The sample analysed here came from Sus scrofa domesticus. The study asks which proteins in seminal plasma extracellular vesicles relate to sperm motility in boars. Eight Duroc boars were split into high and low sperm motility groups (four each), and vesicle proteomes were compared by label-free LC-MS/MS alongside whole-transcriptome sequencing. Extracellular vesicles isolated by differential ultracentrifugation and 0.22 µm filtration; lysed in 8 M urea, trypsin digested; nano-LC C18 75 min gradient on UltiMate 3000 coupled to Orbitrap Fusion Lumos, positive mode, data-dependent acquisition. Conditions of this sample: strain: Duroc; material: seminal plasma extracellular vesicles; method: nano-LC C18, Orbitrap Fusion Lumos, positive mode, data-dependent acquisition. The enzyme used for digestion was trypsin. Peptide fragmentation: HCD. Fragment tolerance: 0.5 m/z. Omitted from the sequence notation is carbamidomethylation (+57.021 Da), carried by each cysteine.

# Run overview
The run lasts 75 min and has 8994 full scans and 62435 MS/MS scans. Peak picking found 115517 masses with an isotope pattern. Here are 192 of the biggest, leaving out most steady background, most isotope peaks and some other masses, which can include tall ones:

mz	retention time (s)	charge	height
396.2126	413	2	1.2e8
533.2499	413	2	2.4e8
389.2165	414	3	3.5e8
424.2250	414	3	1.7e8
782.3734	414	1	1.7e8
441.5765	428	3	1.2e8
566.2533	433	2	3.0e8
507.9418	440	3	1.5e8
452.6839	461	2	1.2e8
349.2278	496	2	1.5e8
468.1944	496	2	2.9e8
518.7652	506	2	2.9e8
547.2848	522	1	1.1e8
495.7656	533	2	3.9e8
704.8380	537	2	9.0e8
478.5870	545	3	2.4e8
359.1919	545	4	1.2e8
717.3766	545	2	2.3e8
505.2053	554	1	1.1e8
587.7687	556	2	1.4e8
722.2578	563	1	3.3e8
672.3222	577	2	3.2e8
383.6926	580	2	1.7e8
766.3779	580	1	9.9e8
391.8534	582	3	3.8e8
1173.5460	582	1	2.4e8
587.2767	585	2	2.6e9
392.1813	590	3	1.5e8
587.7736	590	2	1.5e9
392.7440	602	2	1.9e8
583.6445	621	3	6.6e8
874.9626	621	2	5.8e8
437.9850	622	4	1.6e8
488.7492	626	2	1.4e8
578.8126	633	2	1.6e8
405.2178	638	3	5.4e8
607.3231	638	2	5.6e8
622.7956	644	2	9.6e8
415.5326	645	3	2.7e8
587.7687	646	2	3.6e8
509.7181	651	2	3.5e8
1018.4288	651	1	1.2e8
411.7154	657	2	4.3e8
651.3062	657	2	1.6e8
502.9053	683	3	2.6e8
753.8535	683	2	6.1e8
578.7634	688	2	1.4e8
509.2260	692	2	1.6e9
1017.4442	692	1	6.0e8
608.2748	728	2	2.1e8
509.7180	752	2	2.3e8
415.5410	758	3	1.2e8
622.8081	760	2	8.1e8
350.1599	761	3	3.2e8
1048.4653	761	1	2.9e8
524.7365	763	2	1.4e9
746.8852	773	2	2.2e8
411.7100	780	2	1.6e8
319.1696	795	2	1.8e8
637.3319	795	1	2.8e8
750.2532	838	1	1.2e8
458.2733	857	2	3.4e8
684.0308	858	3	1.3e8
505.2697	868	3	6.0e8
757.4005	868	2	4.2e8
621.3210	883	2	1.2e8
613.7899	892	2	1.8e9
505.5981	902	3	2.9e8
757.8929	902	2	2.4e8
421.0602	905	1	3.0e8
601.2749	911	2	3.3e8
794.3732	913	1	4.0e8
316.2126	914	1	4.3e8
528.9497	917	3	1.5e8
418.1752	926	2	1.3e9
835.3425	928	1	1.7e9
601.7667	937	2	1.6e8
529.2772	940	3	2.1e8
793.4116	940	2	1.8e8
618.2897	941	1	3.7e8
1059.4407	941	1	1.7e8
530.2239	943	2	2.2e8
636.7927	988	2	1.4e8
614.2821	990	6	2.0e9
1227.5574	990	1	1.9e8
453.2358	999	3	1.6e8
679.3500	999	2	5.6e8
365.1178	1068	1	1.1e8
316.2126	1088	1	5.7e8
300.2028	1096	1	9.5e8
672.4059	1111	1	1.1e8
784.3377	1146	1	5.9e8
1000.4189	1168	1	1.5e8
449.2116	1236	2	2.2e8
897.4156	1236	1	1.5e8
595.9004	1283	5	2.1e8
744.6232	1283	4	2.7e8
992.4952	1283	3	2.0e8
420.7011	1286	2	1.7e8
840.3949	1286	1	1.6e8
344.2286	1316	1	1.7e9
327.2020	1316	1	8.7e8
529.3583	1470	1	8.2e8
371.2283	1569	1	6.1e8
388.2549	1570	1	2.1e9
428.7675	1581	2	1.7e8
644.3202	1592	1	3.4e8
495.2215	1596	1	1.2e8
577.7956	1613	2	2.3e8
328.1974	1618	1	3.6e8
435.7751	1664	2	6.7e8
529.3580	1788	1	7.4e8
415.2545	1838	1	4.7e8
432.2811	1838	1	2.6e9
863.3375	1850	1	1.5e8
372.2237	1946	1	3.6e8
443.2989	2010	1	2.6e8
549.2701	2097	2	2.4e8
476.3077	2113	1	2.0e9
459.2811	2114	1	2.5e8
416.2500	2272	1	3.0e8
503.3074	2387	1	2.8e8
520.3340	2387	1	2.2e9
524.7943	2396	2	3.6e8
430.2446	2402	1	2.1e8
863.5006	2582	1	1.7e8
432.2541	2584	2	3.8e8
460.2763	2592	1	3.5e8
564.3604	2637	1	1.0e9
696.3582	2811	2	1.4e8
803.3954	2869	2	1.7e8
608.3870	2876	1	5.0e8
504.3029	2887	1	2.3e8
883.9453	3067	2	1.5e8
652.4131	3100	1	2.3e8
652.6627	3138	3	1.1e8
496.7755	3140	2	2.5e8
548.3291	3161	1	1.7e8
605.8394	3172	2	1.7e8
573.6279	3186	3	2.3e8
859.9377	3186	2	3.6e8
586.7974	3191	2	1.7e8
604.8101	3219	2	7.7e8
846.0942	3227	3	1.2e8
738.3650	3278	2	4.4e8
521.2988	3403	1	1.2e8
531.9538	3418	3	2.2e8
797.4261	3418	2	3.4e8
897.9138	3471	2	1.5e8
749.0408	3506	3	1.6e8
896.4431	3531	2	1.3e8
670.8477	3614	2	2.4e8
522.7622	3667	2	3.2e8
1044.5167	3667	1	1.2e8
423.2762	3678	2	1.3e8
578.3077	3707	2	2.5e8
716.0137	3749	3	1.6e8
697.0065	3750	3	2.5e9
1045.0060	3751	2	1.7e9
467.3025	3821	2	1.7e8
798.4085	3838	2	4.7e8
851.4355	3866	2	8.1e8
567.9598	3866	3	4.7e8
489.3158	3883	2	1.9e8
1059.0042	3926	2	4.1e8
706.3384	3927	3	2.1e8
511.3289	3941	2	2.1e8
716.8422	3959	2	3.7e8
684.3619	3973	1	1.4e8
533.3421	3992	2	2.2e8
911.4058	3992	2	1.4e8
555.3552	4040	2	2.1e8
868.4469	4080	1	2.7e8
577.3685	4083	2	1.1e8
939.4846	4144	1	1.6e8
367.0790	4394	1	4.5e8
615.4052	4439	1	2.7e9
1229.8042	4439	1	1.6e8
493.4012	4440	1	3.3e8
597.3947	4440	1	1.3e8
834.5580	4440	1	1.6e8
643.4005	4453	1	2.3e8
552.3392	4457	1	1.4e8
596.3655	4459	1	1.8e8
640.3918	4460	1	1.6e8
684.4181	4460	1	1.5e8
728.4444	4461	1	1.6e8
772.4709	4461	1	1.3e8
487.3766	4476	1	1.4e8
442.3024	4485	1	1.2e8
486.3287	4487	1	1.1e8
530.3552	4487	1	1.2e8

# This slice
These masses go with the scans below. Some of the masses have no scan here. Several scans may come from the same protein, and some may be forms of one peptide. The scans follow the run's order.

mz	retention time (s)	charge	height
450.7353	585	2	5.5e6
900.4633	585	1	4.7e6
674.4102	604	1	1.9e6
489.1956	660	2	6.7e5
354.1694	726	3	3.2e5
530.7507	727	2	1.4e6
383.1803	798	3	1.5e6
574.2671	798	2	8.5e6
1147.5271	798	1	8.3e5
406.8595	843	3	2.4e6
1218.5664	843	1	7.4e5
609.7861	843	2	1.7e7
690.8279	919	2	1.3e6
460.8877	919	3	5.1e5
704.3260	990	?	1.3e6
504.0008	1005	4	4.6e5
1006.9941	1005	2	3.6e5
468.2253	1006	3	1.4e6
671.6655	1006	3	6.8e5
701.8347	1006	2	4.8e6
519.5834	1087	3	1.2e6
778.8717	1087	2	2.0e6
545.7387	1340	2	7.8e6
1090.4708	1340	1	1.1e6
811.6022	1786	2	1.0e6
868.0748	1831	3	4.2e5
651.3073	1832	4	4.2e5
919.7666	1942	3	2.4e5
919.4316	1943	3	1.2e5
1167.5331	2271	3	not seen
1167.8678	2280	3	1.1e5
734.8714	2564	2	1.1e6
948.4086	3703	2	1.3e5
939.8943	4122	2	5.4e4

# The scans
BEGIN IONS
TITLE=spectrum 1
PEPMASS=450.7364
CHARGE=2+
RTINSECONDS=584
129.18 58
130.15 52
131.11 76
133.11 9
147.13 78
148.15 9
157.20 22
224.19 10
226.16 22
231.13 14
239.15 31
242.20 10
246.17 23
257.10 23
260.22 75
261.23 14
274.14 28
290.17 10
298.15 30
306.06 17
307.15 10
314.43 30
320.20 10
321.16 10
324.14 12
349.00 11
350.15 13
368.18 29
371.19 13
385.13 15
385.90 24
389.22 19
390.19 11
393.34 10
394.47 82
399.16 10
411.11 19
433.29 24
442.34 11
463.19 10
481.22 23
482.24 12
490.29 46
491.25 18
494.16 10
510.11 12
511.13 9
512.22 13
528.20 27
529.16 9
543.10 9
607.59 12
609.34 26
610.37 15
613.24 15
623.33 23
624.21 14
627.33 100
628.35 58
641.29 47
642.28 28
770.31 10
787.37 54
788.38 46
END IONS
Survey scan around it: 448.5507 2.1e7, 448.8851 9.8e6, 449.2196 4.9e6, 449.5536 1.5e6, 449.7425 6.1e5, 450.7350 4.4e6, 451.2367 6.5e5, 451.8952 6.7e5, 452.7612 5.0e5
Labelled peaks: 147.13 -> y1, 260.22 -> y2, 389.22 -> y3, 490.29 -> y4, 627.33 -> y5, 314.43 -> y5^2+, 787.37 -> y6, 394.47 -> y6^2+, 274.14 -> b2, 411.11 -> b3, 512.22 -> b4, 641.29 -> b5, 129.18 -> y1-H2O, 242.20 -> y2-H2O, 609.34 -> y5-H2O, 623.33 -> b5-H2O, 246.17 -> a2, 491.25 -> y4 13C
Interpretation: LCHTEIK [0.99]
From: Cysteine rich secretory protein 1 (CRISP1, A0A8D0S0L0)

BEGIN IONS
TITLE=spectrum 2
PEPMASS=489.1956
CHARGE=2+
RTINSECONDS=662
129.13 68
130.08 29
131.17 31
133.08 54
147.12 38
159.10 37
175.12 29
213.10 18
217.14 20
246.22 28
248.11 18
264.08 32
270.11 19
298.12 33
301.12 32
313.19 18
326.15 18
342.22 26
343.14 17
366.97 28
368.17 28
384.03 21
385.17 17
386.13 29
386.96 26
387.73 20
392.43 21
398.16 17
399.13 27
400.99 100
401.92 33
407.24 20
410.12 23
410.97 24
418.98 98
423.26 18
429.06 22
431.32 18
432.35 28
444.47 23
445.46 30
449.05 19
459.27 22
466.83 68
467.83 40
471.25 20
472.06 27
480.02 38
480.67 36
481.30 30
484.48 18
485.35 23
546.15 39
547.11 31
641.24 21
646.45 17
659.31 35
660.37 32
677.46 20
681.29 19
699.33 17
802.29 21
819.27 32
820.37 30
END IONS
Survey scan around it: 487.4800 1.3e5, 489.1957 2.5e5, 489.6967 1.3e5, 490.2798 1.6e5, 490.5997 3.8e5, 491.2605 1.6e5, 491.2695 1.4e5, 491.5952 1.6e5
Labelled peaks: 386.13 -> y3, 546.15 -> y4, 659.31 -> y5, 819.27 -> y6, 410.12 -> y6^2+, 159.10 -> b2, 641.24 -> y5-H2O, 301.12 -> b3-H2O, 131.17 -> a2, 480.02 -> precursor-H2O^2+
Interpretation: ASCLCHTE [0.95]
From: Cysteine rich secretory protein 1 (CRISP1, A0A8D0S0L0)

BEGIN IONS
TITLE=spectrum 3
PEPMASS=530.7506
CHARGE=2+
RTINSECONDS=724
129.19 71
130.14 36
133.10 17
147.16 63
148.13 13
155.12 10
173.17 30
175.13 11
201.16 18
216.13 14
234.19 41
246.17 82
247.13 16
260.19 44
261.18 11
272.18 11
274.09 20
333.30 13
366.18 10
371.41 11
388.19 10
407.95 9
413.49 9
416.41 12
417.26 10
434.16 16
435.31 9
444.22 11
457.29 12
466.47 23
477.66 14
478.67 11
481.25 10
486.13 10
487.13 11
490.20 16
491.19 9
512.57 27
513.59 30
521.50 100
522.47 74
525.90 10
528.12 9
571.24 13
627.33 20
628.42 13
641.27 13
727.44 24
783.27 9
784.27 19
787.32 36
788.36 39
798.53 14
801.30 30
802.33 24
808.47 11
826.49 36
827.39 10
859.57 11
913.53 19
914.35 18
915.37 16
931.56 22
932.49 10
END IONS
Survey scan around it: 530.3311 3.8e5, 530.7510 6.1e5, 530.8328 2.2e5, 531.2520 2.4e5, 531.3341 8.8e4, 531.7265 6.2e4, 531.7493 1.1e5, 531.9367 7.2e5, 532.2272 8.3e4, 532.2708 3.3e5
Relative to scan 1, this peptide measures about 160.03 Da heavier. Shared peaks include that scan's y1, y2, y4, y5 and y6. Shifted by that mass: scan 1's b2 to 434.16 (b3 here), b3 to 571.24 (b4 here), b5 to 801.30 (b6 here).
Labelled peaks: 147.16 -> y1, 260.19 -> y2, 490.20 -> y4, 627.33 -> y5, 787.32 -> y6, 274.09 -> b2, 434.16 -> b3, 571.24 -> b4, 801.30 -> b6, 783.27 -> b6-H2O, 133.10 -> a1, 246.17 -> a2, 521.50 -> precursor-H2O^2+
Interpretation: CLCHTEIK [0.98]
From: Cysteine rich secretory protein 1 (CRISP1, A0A8D0S0L0)

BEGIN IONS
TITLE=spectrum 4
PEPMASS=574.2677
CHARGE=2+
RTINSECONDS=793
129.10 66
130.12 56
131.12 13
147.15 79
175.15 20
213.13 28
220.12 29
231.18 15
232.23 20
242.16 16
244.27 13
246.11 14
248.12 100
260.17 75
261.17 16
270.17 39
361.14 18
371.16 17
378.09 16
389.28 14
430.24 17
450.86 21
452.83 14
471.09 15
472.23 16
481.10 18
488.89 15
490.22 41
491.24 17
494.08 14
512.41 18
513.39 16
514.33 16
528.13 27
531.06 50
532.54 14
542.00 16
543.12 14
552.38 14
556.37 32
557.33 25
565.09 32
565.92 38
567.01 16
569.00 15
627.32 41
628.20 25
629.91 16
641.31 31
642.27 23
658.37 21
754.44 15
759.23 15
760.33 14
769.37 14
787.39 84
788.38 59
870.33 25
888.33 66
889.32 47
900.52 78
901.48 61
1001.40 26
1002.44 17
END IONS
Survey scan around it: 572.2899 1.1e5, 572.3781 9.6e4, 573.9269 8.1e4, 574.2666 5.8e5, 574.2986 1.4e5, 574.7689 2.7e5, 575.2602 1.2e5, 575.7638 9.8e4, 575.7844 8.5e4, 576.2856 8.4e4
Against scan 3, the neutral mass is about 87.03 Da heavier. Shared peaks include scan 3's y1, y2, y4, y5 and y6. Moved by the same mass: scan 3's b2 to 361.14 (b3 here), b4 to 658.37 (b5 here), b6 to 888.33 (b7 here).
Labelled peaks: 147.15 -> y1, 260.17 -> y2, 389.28 -> y3, 490.22 -> y4, 627.32 -> y5, 787.39 -> y6, 900.52 -> y7, 450.86 -> y7^2+, 531.06 -> y8^2+, 248.12 -> b2, 361.14 -> b3, 658.37 -> b5, 759.23 -> b6, 888.33 -> b7, 1001.40 -> b8, 129.10 -> y1-H2O, 242.16 -> y2-H2O, 472.23 -> y4-H2O, 769.37 -> y6-H2O, 870.33 -> b7-H2O, 220.12 -> a2, 565.09 -> precursor-H2O^2+, 491.24 -> y4 13C, 889.32 -> b7 13C, 1002.44 -> b8 13C
Interpretation: SCLCHTEIK [0.99]
From: Cysteine rich secretory protein 1 (CRISP1, A0A8D0S0L0)

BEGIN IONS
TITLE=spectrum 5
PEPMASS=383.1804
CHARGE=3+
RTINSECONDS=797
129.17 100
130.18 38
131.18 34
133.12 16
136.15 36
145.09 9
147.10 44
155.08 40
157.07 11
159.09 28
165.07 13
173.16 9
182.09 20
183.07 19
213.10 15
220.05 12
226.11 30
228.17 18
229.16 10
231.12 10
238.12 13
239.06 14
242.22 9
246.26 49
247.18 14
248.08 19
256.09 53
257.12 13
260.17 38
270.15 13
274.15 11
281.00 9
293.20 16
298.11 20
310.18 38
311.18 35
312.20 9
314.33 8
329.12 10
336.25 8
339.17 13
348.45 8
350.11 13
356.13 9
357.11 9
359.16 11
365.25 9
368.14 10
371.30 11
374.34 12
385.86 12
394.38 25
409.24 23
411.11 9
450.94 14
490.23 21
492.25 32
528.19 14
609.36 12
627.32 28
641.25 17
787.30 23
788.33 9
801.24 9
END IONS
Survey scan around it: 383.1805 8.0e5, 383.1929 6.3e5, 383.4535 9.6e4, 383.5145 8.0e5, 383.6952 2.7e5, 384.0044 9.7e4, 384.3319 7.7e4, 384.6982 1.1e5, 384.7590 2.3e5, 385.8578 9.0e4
The same neutral mass as scan 4, in a different charge state and at about the same time. The peaks in common include that scan's b2, y1, y2, y4, y5, y6 and y7^2+.
Labelled peaks: 147.10 -> y1, 260.17 -> y2, 490.23 -> y4, 627.32 -> y5, 314.33 -> y5^2+, 787.30 -> y6, 394.38 -> y6^2+, 450.94 -> y7^2+, 248.08 -> b2, 129.17 -> y1-H2O, 492.25 -> b8-H2O^2+, 220.05 -> a2, 371.30 -> b6-H2O^2+ or y3-H2O, 788.33 -> y6 13C
Interpretation: SCLCHTEIK [0.99]
From: Cysteine rich secretory protein 1 (CRISP1, A0A8D0S0L0)

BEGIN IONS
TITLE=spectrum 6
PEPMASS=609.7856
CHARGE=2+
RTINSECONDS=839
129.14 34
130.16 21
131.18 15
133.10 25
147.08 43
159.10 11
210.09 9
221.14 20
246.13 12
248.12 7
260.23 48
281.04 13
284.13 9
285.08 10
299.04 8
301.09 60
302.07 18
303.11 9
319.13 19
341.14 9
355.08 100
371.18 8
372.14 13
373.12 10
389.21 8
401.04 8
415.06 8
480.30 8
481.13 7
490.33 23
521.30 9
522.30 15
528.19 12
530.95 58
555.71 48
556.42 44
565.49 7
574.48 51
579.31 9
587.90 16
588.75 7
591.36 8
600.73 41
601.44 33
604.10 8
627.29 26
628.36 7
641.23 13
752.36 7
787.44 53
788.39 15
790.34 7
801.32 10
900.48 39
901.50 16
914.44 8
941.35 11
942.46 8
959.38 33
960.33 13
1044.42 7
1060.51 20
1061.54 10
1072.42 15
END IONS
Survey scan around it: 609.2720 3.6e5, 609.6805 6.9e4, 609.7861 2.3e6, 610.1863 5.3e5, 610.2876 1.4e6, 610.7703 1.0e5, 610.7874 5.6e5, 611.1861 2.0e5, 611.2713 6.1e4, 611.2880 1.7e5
Against scan 4, the neutral mass is about 71.04 Da heavier. Recurring here: that scan's y1, y2, y3, y4, y5, y6, y7 and y8^2+. Shifted by that mass: scan 4's b2 to 319.13 (b3 here), b7 to 959.38 (b8 here), b8 to 1072.42 (b9 here).
Labelled peaks: 147.08 -> y1, 260.23 -> y2, 389.21 -> y3, 490.33 -> y4, 627.29 -> y5, 787.44 -> y6, 900.48 -> y7, 1060.51 -> y8, 530.95 -> y8^2+, 574.48 -> y9^2+, 159.10 -> b2, 319.13 -> b3, 959.38 -> b8, 480.30 -> b8^2+, 1072.42 -> b9, 129.14 -> y1-H2O, 371.18 -> y3-H2O, 372.14 -> y3-NH3, 565.49 -> y9-H2O^2+, 301.09 -> b3-H2O, 941.35 -> b8-H2O, 1044.42 -> a9, 600.73 -> precursor-H2O^2+, 628.36 -> y5 13C, 788.39 -> y6 13C, 901.50 -> y7 13C, 942.46 -> b8-H2O 13C, 960.33 -> b8 13C, 1061.54 -> y8 13C
Interpretation: ASCLCHTEIK [0.99]
From: Cysteine rich secretory protein 1 (CRISP1, A0A8D0S0L0)

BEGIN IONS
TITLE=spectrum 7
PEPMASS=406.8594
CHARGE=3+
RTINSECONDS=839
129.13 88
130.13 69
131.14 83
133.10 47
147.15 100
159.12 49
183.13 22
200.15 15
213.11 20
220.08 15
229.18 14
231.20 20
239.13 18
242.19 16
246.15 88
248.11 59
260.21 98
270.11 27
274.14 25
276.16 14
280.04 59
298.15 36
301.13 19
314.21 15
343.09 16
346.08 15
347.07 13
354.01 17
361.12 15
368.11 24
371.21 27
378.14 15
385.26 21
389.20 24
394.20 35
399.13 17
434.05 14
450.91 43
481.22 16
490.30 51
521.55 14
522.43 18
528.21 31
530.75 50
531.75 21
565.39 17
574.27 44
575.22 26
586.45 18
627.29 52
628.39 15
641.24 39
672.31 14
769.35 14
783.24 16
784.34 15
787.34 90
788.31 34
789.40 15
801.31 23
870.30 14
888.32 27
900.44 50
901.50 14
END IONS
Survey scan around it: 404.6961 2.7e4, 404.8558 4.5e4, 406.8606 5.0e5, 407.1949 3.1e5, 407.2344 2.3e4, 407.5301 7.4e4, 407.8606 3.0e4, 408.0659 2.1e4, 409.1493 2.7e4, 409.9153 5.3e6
Same neutral mass as scan 6, at another charge and at about the same time. Recurring here: scan 6's y2, y3, y4, y5, y6, y7, y8^2+ and y9^2+.
Labelled peaks: 147.15 -> y1, 260.21 -> y2, 389.20 -> y3, 490.30 -> y4, 627.29 -> y5, 314.21 -> y5^2+, 787.34 -> y6, 394.20 -> y6^2+, 900.44 -> y7, 450.91 -> y7^2+, 530.75 -> y8^2+, 574.27 -> y9^2+, 159.12 -> b2, 129.13 -> y1-H2O, 242.19 -> y2-H2O, 371.21 -> y3-H2O, 131.14 -> a2, 301.13 -> b3-H2O or y7^3+, 628.39 -> y5 13C, 788.31 -> y6 13C, 901.50 -> y7 13C
Interpretation: ASCLCHTEIK [0.99]
From: Cysteine rich secretory protein 1 (CRISP1, A0A8D0S0L0)

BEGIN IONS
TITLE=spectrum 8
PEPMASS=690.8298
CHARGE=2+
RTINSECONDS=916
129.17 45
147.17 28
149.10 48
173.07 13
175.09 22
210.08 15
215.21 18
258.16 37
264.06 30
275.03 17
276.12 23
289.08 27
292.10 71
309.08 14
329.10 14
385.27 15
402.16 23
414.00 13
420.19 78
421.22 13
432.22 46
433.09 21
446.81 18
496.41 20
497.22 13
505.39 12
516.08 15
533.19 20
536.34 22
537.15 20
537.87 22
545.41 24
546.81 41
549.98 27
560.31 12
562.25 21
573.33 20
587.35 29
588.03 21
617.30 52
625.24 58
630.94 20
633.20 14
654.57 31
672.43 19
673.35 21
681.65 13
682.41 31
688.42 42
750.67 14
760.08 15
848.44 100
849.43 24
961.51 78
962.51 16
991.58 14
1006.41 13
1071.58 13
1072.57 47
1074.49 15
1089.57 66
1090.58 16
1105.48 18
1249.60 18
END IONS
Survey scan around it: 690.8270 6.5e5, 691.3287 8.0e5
Labelled peaks: 147.17 -> y1, 276.12 -> y2, 432.22 -> y4, 560.31 -> y5, 617.30 -> y6, 688.42 -> y7, 848.44 -> y8, 961.51 -> y9, 1089.57 -> y10, 545.41 -> y10^2+, 1249.60 -> y11, 625.24 -> y11^2+, 292.10 -> b2, 420.19 -> b3, 533.19 -> b4, 1006.41 -> b9, 1105.48 -> b10, 129.17 -> y1-H2O, 258.16 -> y2-H2O, 1071.58 -> y10-H2O, 1072.57 -> y10-NH3, 402.16 -> b3-H2O, 264.06 -> a2, 421.22 -> b3 13C, 849.43 -> y8 13C, 962.51 -> y9 13C, 1090.58 -> y10 13C
Interpretation: MCQLCAGKGVEK [0.99]
From: Inhibitor of carbonic anhydrase (INHCA, Q29545)

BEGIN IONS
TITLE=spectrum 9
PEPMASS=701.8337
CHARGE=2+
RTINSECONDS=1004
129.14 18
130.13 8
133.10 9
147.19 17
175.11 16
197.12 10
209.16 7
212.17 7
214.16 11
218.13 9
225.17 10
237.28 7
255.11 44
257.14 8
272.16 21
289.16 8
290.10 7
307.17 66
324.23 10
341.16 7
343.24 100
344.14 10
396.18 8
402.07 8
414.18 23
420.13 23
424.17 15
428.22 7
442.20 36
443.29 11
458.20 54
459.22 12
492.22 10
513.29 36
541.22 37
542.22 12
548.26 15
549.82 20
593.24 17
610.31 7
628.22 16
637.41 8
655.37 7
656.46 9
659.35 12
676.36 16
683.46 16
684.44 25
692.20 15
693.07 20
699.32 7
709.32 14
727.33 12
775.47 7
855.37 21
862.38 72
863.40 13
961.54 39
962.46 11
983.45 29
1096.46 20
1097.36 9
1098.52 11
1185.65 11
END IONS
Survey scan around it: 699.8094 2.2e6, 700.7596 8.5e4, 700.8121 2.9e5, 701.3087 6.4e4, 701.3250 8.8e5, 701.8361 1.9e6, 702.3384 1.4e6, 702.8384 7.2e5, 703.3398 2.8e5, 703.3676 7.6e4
Labelled peaks: 147.19 -> y1, 307.17 -> y2, 420.13 -> y3, 548.26 -> y4, 676.36 -> y5, 775.47 -> y6, 862.38 -> y7, 961.54 -> y8, 1098.52 -> y9, 549.82 -> y9^2+, 1185.65 -> y10, 593.24 -> y10^2+, 218.13 -> b2, 442.20 -> b4, 541.22 -> b5, 628.22 -> b6, 727.33 -> b7, 855.37 -> b8, 428.22 -> b8^2+, 983.45 -> b9, 492.22 -> b9^2+, 1096.46 -> b10, 129.14 -> y1-H2O, 289.16 -> y2-H2O, 659.35 -> y5-NH3, 424.17 -> b4-H2O, 610.31 -> b6-H2O, 709.32 -> b7-H2O, 414.18 -> a4, 513.29 -> a5, 699.32 -> a7, 693.07 -> precursor-H2O^2+, 443.29 -> b4 13C, 542.22 -> b5 13C, 863.40 -> y7 13C, 962.46 -> y8 13C, 1097.36 -> b10 13C
Interpretation: GCSHVSVQQLCK [0.99]
From: Cysteine rich secretory protein 1 (CRISP1, A0A8D0S0L0)

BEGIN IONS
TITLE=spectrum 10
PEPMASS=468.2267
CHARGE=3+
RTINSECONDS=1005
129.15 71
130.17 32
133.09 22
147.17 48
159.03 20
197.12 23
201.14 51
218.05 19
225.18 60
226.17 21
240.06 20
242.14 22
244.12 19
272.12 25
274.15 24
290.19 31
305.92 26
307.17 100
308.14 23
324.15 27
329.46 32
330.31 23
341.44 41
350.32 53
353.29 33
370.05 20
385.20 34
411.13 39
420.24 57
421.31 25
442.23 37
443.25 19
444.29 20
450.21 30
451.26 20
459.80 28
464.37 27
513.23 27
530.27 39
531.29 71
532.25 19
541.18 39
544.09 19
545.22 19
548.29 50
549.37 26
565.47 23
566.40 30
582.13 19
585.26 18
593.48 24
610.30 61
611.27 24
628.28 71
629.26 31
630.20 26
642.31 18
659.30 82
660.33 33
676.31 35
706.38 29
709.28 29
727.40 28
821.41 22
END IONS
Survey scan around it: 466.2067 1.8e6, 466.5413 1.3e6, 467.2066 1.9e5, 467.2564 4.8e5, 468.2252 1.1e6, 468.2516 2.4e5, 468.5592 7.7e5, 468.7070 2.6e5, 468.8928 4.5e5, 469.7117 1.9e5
The same neutral mass as scan 9, in a different charge state and at about the same time. The peaks in common include scan 9's b6, b7, y1, y2, y3, y4, y5 and y10^2+.
Labelled peaks: 147.17 -> y1, 307.17 -> y2, 420.24 -> y3, 548.29 -> y4, 676.31 -> y5, 593.48 -> y10^2+, 218.05 -> b2, 442.23 -> b4, 541.18 -> b5, 628.28 -> b6, 727.40 -> b7, 129.15 -> y1-H2O, 530.27 -> y4-H2O, 709.28 -> b7-H2O, 513.23 -> a5, 629.26 -> b6 13C
Interpretation: GCSHVSVQQLCK [0.99]
From: Cysteine rich secretory protein 1 (CRISP1, A0A8D0S0L0)

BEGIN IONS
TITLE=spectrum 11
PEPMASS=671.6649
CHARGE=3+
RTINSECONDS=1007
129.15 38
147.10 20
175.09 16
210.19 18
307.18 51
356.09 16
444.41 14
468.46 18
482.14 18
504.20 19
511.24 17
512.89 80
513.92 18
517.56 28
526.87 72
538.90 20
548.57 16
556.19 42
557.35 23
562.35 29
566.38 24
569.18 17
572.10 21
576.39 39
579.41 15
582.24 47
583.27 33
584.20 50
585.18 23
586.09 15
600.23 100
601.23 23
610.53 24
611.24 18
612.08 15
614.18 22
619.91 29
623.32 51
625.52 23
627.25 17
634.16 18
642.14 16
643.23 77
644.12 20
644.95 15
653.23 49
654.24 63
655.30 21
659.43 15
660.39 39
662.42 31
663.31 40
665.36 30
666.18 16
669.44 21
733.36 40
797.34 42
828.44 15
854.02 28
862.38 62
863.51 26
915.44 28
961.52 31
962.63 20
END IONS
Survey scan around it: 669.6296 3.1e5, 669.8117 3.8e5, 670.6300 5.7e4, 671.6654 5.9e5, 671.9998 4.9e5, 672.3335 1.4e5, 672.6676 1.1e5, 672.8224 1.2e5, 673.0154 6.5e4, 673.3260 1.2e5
Relative to scan 10, the neutral mass is about 610.31 Da heavier. The two peak together, so the shorter may have broken off the longer in the ion source. The peaks in common include that scan's y1 and y2. Moved by the same mass: scan 10's b2 to 828.44 (b8 here).
Labelled peaks: 147.10 -> y1, 307.18 -> y2, 862.38 -> y7, 961.52 -> y8, 468.46 -> y12^3+, 611.24 -> b6, 828.44 -> b8, 915.44 -> b9, 526.87 -> b10^2+, 576.39 -> b11^2+, 619.91 -> b12^2+, 669.44 -> b13^2+, 733.36 -> b14^2+, 797.34 -> b15^2+, 854.02 -> b16^2+, 623.32 -> b17^3+, 129.15 -> y1-H2O, 863.51 -> y7 13C, 962.63 -> y8 13C
Interpretation: AQTRGPGCSHVSVQQLCK [0.99]
From: Cysteine rich secretory protein 1 (CRISP1, A0A8D0S0L0)

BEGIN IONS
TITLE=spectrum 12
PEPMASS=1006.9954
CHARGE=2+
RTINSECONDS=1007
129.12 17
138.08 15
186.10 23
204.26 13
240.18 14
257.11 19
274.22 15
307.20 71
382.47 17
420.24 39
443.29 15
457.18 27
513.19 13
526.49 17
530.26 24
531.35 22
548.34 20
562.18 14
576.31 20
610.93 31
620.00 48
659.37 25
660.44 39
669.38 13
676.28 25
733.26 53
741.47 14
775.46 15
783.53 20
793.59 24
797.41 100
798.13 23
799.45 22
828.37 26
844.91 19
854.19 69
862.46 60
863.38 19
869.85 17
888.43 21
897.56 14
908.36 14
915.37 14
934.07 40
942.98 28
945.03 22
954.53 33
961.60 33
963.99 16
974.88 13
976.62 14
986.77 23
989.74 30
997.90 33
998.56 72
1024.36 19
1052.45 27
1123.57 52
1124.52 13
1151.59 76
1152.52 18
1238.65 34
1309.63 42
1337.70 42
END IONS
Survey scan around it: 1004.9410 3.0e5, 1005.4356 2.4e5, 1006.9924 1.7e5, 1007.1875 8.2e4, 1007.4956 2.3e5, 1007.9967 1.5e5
Same neutral mass as scan 11, in a different charge state and at about the same time. The peaks in common include that scan's b11^2+, b12^2+, b13^2+, b15^2+, b16^2+, y2, y7 and y8.
Labelled peaks: 307.20 -> y2, 420.24 -> y3, 548.34 -> y4, 676.28 -> y5, 775.46 -> y6, 862.46 -> y7, 961.60 -> y8, 457.18 -> b4, 828.37 -> b8, 915.37 -> b9, 1052.45 -> b10, 1151.59 -> b11, 576.31 -> b11^2+, 1238.65 -> b12, 620.00 -> b12^2+, 1337.70 -> b13, 669.38 -> b13^2+, 797.41 -> b15^2+, 854.19 -> b16^2+, 934.07 -> b17^2+, 129.12 -> y1-H2O, 530.26 -> y4-H2O, 659.37 -> y5-NH3, 997.90 -> precursor-H2O^2+, 863.38 -> y7 13C, 1152.52 -> b11 13C
Interpretation: AQTRGPGCSHVSVQQLCK [0.99]
From: Cysteine rich secretory protein 1 (CRISP1, A0A8D0S0L0)

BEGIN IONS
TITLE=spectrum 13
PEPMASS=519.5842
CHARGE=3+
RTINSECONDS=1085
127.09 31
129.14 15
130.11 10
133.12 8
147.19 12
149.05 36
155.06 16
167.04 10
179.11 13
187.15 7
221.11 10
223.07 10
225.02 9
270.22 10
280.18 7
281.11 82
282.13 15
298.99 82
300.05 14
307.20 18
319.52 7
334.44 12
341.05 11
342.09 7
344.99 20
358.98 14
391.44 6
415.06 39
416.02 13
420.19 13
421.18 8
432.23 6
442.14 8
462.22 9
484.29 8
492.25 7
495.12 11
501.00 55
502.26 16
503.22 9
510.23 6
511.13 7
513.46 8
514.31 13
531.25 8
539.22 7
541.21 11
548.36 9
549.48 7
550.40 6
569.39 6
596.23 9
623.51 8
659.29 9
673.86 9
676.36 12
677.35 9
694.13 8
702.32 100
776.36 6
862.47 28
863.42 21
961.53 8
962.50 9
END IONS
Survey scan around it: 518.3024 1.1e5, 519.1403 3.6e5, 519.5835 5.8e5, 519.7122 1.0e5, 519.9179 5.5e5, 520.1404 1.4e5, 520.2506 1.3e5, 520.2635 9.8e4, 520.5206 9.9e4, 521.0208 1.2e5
Relative to scan 10, this peptide measures about 154.07 Da heavier. Shared peaks include scan 10's y1, y2, y3, y4 and y5. Moved by the same mass: that scan's b4 to 596.23 (b6 here).
Labelled peaks: 147.19 -> y1, 307.20 -> y2, 420.19 -> y3, 548.36 -> y4, 676.36 -> y5, 862.47 -> y7, 961.53 -> y8, 702.32 -> y12^2+, 501.00 -> y13^3+, 155.06 -> b2, 596.23 -> b6, 298.99 -> b6^2+, 569.39 -> b11^2+, 129.14 -> y1-H2O, 531.25 -> y4-NH3, 659.29 -> y5-NH3, 127.09 -> a2
Interpretation: GPGCSHVSVQQLCK [0.99]
From: Cysteine rich secretory protein 1 (CRISP1, A0A8D0S0L0)

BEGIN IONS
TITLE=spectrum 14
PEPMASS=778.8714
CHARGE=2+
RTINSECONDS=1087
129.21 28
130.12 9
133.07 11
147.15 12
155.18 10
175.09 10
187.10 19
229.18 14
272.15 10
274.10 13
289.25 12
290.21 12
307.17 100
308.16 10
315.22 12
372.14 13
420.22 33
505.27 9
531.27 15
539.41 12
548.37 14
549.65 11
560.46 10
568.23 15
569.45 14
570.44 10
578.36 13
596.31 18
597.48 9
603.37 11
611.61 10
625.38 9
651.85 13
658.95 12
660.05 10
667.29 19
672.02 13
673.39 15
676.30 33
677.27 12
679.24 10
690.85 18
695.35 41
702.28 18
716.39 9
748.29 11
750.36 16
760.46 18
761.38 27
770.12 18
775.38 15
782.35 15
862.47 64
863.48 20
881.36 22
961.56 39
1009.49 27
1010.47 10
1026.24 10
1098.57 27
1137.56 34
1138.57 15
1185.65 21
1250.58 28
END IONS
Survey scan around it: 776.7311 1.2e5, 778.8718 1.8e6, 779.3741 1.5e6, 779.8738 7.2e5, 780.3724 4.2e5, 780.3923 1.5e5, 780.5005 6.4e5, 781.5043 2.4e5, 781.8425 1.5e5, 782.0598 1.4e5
The same neutral mass as scan 13, in a different charge state and at about the same time. Shared peaks include that scan's b6, y1, y2, y3, y4, y5, y7 and y8.
Labelled peaks: 147.15 -> y1, 307.17 -> y2, 420.22 -> y3, 548.37 -> y4, 676.30 -> y5, 775.38 -> y6, 862.47 -> y7, 961.56 -> y8, 1098.57 -> y9, 1185.65 -> y10, 673.39 -> y11^2+, 750.36 -> y13^2+, 155.18 -> b2, 372.14 -> b4, 596.31 -> b6, 695.35 -> b7, 782.35 -> b8, 881.36 -> b9, 1009.49 -> b10, 1137.56 -> b11, 1250.58 -> b12, 129.21 -> y1-H2O, 289.25 -> y2-H2O, 531.27 -> y4-NH3, 568.23 -> a6, 667.29 -> a7, 770.12 -> precursor-H2O^2+, 597.48 -> b6 13C, 863.48 -> y7 13C, 1010.47 -> b10 13C, 1138.57 -> b11 13C
Interpretation: GPGCSHVSVQQLCK [0.99]
From: Cysteine rich secretory protein 1 (CRISP1, A0A8D0S0L0)

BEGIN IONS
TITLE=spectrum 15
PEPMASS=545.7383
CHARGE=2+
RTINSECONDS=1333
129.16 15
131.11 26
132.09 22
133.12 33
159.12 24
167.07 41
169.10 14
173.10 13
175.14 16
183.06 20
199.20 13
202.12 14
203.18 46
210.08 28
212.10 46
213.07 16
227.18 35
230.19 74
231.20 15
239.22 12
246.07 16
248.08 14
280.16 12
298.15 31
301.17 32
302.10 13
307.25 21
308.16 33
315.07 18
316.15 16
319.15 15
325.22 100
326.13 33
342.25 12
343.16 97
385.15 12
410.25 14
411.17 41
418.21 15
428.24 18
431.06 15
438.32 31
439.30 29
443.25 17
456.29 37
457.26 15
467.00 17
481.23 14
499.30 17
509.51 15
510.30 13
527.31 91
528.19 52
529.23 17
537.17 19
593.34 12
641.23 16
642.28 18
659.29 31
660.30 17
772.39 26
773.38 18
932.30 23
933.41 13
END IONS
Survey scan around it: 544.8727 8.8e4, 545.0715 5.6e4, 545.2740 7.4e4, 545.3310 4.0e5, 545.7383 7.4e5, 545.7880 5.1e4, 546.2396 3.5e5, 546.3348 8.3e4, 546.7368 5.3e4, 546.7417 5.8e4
Against scan 2, this peptide measures about 113.09 Da heavier. Shared peaks include that scan's b2. Moved by the same mass: scan 2's y3 to 499.30 (y4 here), y4 to 659.29 (y5 here), y5 to 772.39 (y6 here), y6 to 932.30 (y7 here).
Labelled peaks: 132.09 -> y1, 499.30 -> y4, 659.29 -> y5, 772.39 -> y6, 932.30 -> y7, 159.12 -> b2, 319.15 -> b3, 481.23 -> y4-H2O, 641.23 -> y5-H2O, 301.17 -> b3-H2O, 131.11 -> a2, 660.30 -> y5 13C, 933.41 -> y7 13C
Interpretation: ASCLCHTEI [0.90]
From: Cysteine rich secretory protein 1 (CRISP1, A0A8D0S0L0)

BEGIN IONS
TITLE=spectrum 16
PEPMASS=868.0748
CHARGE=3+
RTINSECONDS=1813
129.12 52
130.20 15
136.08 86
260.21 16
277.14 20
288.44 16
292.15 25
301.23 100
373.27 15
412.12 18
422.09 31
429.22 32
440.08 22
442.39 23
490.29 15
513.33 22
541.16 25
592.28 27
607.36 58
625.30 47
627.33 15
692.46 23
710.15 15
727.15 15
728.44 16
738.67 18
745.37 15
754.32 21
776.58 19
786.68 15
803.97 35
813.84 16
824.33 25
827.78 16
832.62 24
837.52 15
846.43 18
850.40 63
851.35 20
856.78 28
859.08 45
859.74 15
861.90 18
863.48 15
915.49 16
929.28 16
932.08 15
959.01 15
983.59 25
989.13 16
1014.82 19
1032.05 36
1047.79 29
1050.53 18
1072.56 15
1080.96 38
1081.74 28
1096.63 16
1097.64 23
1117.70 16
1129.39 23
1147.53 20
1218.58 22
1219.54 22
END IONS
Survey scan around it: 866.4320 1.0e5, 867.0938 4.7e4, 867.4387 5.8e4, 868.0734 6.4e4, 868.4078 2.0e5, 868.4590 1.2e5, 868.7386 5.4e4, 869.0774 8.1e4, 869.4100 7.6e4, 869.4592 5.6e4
Against scan 9, the neutral mass is about 1199.55 Da heavier. Shared peaks include scan 9's b4, b9 and b10.
Labelled peaks: 260.21 -> y2, 490.29 -> y4, 627.33 -> y5, 1147.53 -> y9, 1218.58 -> y10, 754.32 -> y12^2+, 1080.96 -> y18^2+, 442.39 -> b4, 983.59 -> b9, 1096.63 -> b10, 728.44 -> b13^2+, 129.12 -> y1-H2O, 837.52 -> b8-H2O, 277.14 -> a3, 513.33 -> a5
Interpretation: GCSHVSVQQLCKASCLCHTEIK [0.90]
From: Cysteine rich secretory protein 1 (CRISP1, A0A8D0S0L0)

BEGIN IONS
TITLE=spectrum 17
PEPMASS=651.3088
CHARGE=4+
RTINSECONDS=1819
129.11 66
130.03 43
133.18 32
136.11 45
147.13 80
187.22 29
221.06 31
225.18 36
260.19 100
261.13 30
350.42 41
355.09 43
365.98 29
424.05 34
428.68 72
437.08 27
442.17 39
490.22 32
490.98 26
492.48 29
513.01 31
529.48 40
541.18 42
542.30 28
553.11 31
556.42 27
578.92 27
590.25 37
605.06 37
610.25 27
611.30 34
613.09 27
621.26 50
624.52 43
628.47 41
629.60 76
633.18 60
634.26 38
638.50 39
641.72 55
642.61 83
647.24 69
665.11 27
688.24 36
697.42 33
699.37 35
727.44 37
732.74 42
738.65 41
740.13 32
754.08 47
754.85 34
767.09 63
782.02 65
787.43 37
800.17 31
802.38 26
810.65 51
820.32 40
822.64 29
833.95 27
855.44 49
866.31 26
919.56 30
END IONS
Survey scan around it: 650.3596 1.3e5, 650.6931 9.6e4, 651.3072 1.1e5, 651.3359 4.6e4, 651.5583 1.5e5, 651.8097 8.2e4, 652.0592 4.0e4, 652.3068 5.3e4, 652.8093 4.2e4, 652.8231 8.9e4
Same neutral mass as scan 16, at another charge and at about the same time. The peaks in common include scan 16's b4, y2, y4 and y12^2+.
Labelled peaks: 147.13 -> y1, 260.19 -> y2, 490.22 -> y4, 787.43 -> y6, 754.08 -> y12^2+, 810.65 -> y13^2+, 442.17 -> b4, 541.18 -> b5, 855.44 -> b8, 492.48 -> b9^2+, 129.11 -> y1-H2O, 610.25 -> b6-H2O or y5-NH3
Interpretation: GCSHVSVQQLCKASCLCHTEIK [0.99]
From: Cysteine rich secretory protein 1 (CRISP1, A0A8D0S0L0)

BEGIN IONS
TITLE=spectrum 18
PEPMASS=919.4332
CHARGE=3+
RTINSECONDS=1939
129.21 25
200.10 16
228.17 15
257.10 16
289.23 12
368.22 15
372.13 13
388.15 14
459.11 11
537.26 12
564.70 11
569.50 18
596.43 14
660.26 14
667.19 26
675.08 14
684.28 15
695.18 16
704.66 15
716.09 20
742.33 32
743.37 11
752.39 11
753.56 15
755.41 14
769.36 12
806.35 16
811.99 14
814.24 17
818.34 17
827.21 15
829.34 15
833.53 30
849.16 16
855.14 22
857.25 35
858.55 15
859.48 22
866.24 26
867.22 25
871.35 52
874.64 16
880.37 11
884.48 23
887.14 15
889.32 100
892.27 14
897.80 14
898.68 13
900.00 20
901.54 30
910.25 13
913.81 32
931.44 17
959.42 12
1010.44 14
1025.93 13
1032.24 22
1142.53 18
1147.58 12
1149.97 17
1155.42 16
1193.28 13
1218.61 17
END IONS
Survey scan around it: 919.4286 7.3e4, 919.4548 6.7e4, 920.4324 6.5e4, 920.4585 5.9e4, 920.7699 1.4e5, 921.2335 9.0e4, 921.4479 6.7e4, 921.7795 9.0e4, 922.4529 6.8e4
Labelled peaks: 1147.58 -> y9, 1218.61 -> y10, 874.64 -> y14^2+, 1149.97 -> y19^2+, 1193.28 -> y20^2+, 372.13 -> b4, 459.11 -> b5, 695.18 -> b7, 569.50 -> b11^2+, 833.53 -> b22^3+, 769.36 -> y6-H2O, 849.16 -> b16^2+ or y21^3+, 913.81 -> precursor-H2O^3+
Interpretation: GPGCSHVSVQQLCKASCLCHTEIK [0.90]
From: Cysteine rich secretory protein 1 (CRISP1, A0A8D0S0L0)

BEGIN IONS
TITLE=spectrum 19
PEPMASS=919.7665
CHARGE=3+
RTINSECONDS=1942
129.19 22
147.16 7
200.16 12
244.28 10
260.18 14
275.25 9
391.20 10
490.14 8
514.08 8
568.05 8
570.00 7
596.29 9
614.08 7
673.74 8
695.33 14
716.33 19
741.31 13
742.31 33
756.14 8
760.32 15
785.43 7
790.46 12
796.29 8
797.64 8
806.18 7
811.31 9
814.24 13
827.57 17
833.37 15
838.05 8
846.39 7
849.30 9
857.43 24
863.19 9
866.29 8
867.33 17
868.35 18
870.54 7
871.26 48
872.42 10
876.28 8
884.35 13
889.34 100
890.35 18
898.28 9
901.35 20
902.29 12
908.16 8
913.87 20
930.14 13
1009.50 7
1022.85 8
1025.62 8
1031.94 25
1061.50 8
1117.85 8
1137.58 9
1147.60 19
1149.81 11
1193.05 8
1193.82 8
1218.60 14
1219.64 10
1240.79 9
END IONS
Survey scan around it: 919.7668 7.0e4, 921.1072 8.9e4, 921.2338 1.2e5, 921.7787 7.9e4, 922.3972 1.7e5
Labelled peaks: 147.16 -> y1, 260.18 -> y2, 490.14 -> y4, 1147.60 -> y9, 1218.60 -> y10, 1031.94 -> y17^2+, 1149.81 -> y19^2+, 1193.05 -> y20^2+, 868.35 -> y22^3+, 596.29 -> b6, 695.33 -> b7, 1009.50 -> b10, 1137.58 -> b11, 833.37 -> b22^3+, 129.19 -> y1-H2O, 849.30 -> b16^2+ or y21^3+, 1219.64 -> y10 13C
Interpretation: GPGCSHVSVQQLCKASCLCHTEIK via the M+1 peak [0.98]
From: Cysteine rich secretory protein 1 (CRISP1, A0A8D0S0L0)

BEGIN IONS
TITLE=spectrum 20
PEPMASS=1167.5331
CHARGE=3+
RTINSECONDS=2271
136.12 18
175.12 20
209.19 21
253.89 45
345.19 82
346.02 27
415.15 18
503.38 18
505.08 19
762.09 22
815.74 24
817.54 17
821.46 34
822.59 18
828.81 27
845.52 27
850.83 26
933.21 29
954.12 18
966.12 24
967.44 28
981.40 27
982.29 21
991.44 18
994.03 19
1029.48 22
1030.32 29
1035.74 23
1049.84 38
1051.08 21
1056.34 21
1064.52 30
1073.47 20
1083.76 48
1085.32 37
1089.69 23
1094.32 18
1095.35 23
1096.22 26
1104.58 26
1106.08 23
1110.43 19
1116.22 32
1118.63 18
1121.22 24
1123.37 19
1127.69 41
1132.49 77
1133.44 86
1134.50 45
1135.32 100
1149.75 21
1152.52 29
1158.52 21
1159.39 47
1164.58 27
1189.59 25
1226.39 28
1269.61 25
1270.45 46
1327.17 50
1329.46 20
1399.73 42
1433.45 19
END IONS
Labelled peaks: 175.12 -> y1, 503.38 -> y5, 1064.52 -> y10, 850.83 -> y16^2+, 981.40 -> y18^2+, 1049.84 -> y19^2+, 1133.44 -> y21^2+, 1226.39 -> y23^2+, 1269.61 -> y24^2+, 345.19 -> b3, 1085.32 -> y20^2+ or b21^2+, 136.12 -> Imm-Y
Interpretation: LCALCSGSISGQPAHTCAPNSHEGYHGFSGALR via the M+1 peak [0.80]; alternatively LCALCSGSISGQPAHTCAPN[Deamidated]SHEGYHGFSGALR [0.10]; alternatively something else [0.10]
Deamidation and a 13C precursor both add about 1 Da.
From: Inhibitor of carbonic anhydrase (INHCA, Q29545)

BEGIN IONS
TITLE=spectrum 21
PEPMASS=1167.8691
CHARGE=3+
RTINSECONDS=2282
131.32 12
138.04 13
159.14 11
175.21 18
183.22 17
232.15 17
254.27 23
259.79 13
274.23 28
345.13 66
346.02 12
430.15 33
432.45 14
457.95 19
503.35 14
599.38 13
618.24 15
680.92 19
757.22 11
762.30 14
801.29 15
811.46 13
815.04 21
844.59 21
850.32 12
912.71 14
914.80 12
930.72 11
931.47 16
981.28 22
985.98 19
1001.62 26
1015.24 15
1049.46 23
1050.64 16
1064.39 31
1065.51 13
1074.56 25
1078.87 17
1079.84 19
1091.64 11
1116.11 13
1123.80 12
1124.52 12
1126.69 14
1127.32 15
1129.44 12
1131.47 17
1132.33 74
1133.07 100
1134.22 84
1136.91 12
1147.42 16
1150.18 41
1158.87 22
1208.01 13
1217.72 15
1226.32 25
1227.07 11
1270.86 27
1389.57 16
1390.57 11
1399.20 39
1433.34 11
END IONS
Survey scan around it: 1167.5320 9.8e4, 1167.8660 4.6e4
Labelled peaks: 175.21 -> y1, 503.35 -> y5, 844.59 -> y8, 1064.39 -> y10, 815.04 -> y15^2+, 850.32 -> y16^2+, 930.72 -> y17^2+, 981.28 -> y18^2+, 1133.07 -> y21^2+, 1226.32 -> y23^2+, 274.23 -> b2, 345.13 -> b3, 618.24 -> b5, 762.30 -> b7, 430.15 -> a4, 1049.46 -> b10 or y19^2+, 1065.51 -> y10 13C
Interpretation: LCALCSGSISGQPAHTCAPNSHEGYHGFSGALR via the M+2 peak [0.90]
From: Inhibitor of carbonic anhydrase (INHCA, Q29545)

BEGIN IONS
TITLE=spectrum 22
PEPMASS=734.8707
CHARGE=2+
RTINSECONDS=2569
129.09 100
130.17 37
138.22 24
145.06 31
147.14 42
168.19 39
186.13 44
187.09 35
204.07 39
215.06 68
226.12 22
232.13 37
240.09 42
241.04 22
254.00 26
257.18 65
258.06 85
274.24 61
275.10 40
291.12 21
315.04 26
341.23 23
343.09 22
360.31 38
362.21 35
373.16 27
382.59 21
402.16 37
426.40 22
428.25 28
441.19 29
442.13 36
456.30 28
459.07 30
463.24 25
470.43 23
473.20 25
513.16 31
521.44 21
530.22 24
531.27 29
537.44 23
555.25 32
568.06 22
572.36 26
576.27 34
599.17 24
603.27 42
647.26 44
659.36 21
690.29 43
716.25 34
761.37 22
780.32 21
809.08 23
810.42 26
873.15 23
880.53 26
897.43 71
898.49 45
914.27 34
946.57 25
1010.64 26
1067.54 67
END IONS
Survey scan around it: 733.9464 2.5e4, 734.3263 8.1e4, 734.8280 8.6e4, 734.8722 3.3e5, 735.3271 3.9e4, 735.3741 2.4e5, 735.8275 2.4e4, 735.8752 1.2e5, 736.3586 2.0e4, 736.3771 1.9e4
Labelled peaks: 232.13 -> y2, 360.31 -> y3, 473.20 -> y4, 647.26 -> y6, 810.42 -> y7, 897.43 -> y8, 1010.64 -> y9, 1067.54 -> y10, 145.06 -> b2, 274.24 -> b3, 402.16 -> b4, 459.07 -> b5, 572.36 -> b6, 659.36 -> b7, 456.30 -> y4-NH3, 441.19 -> b5-H2O, 442.13 -> b5-NH3, 555.25 -> b6-NH3, 898.49 -> y8 13C
Interpretation: SGEQGLSYSSLKNV [0.99]
From: Interleukin-1 receptor accessory protein (IL1RAP, A0A0B8RVT3)

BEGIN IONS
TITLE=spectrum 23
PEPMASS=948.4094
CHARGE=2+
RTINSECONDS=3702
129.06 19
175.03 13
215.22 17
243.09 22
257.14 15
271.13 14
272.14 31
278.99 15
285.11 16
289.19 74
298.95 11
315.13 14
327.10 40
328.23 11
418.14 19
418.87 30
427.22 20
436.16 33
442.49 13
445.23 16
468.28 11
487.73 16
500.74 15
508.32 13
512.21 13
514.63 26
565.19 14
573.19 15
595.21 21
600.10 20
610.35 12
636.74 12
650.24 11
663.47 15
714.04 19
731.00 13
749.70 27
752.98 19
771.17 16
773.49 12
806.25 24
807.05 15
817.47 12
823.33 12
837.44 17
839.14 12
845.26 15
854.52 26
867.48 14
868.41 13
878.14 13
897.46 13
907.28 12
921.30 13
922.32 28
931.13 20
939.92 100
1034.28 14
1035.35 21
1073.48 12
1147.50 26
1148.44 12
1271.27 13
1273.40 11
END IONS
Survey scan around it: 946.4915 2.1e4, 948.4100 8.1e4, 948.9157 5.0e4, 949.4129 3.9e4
Labelled peaks: 327.10 -> y3, 806.25 -> y7, 921.30 -> y8, 1034.28 -> y9, 1147.50 -> y10, 731.00 -> y13^2+, 289.19 -> b2, 436.16 -> b3, 271.13 -> b2-H2O, 272.14 -> b2-NH3, 418.14 -> b3-H2O, 845.26 -> b7-NH3, 1073.48 -> b9-NH3, 1148.44 -> y10 13C
Interpretation: QCFPSELLDACTFHGN [0.90]
From: Inhibitor of carbonic anhydrase (INHCA, Q29545)

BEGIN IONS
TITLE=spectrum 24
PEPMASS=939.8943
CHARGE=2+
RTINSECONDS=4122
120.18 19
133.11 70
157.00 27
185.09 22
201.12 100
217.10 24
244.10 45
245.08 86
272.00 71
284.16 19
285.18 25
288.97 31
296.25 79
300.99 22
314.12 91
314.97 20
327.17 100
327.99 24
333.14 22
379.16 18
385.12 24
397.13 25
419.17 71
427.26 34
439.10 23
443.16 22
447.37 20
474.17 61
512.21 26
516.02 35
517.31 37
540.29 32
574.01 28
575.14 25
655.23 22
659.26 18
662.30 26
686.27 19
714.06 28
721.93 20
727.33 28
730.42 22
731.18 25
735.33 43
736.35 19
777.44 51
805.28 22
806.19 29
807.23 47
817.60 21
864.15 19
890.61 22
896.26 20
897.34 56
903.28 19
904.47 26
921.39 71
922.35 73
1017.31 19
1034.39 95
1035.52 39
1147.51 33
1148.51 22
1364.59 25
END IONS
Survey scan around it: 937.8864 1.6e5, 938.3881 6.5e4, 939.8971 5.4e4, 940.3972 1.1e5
Against scan 23, the neutral mass is about 17.03 Da lighter. The peaks in common include that scan's y3, y7, y8, y9, y10 and y13^2+. Moved by the same mass: scan 23's b2 to 272.00, b3 to 419.17.
Labelled peaks: 133.11 -> y1, 327.17 -> y3, 474.17 -> y4, 735.33 -> y6, 806.19 -> y7, 921.39 -> y8, 1034.39 -> y9, 1147.51 -> y10, 731.18 -> y13^2+, 272.00 -> b2, 419.17 -> b3, 516.02 -> b4, 903.28 -> y8-H2O, 1017.31 -> y9-NH3, 721.93 -> y13-H2O^2+, 714.06 -> b6-H2O, 244.10 -> a2, 120.18 -> Imm-F, 736.35 -> y6 13C, 1035.52 -> y9 13C, 1148.51 -> y10 13C
Interpretation: [Gln->pyro-Glu]-QCFPSELLDACTFHGN [0.99]
From: Inhibitor of carbonic anhydrase (INHCA, Q29545)

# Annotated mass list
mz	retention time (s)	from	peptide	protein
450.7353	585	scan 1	LCHTEIK	CRISP1
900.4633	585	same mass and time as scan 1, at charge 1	LCHTEIK	CRISP1
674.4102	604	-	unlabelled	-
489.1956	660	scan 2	ASCLCHTE	CRISP1
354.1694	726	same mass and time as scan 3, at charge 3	CLCHTEIK	CRISP1
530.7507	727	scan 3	CLCHTEIK	CRISP1
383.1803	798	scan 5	SCLCHTEIK	CRISP1
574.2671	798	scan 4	SCLCHTEIK	CRISP1
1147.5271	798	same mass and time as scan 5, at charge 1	SCLCHTEIK	CRISP1
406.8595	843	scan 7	ASCLCHTEIK	CRISP1
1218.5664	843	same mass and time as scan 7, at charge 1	ASCLCHTEIK	CRISP1
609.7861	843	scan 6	ASCLCHTEIK	CRISP1
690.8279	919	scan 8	MCQLCAGKGVEK	INHCA
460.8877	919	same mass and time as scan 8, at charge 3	MCQLCAGKGVEK	INHCA
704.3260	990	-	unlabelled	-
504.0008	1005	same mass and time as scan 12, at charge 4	AQTRGPGCSHVSVQQLCK	CRISP1
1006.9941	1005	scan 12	AQTRGPGCSHVSVQQLCK	CRISP1
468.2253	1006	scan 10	GCSHVSVQQLCK	CRISP1
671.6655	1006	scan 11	AQTRGPGCSHVSVQQLCK	CRISP1
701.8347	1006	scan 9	GCSHVSVQQLCK	CRISP1
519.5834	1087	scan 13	GPGCSHVSVQQLCK	CRISP1
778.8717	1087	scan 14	GPGCSHVSVQQLCK	CRISP1
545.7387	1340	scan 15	ASCLCHTEI	CRISP1
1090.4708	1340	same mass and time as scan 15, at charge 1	ASCLCHTEI	CRISP1
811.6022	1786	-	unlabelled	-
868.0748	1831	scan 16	GCSHVSVQQLCKASCLCHTEIK	CRISP1
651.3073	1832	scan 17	GCSHVSVQQLCKASCLCHTEIK	CRISP1
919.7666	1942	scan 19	GPGCSHVSVQQLCKASCLCHTEIK via the M+1 peak	CRISP1
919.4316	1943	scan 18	GPGCSHVSVQQLCKASCLCHTEIK	CRISP1
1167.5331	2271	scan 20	LCALCSGSISGQPAHTCAPNSHEGYHGFSGALR via the M+1 peak (uncertain)	INHCA
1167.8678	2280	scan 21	LCALCSGSISGQPAHTCAPNSHEGYHGFSGALR via the M+2 peak	INHCA
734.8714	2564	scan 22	SGEQGLSYSSLKNV	IL1RAP
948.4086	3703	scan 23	QCFPSELLDACTFHGN	INHCA
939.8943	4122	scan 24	[Gln->pyro-Glu]-QCFPSELLDACTFHGN	INHCA

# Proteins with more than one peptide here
- Scans 1, 2, 3, 4, 5, 6, 7, 9, 10, 11, 12, 13, 14, 15, 16, 17, 18 and 19: 11 peptides of Cysteine rich secretory protein 1 (CRISP1, A0A8D0S0L0). These scans cover residues 222-249 of its 249 residues.
- Scans 8, 20, 21, 23 and 24: 3 peptides of Inhibitor of carbonic anhydrase (INHCA, Q29545). These scans cover residues 184-195, 516-548 and 689-704 of its 704 residues.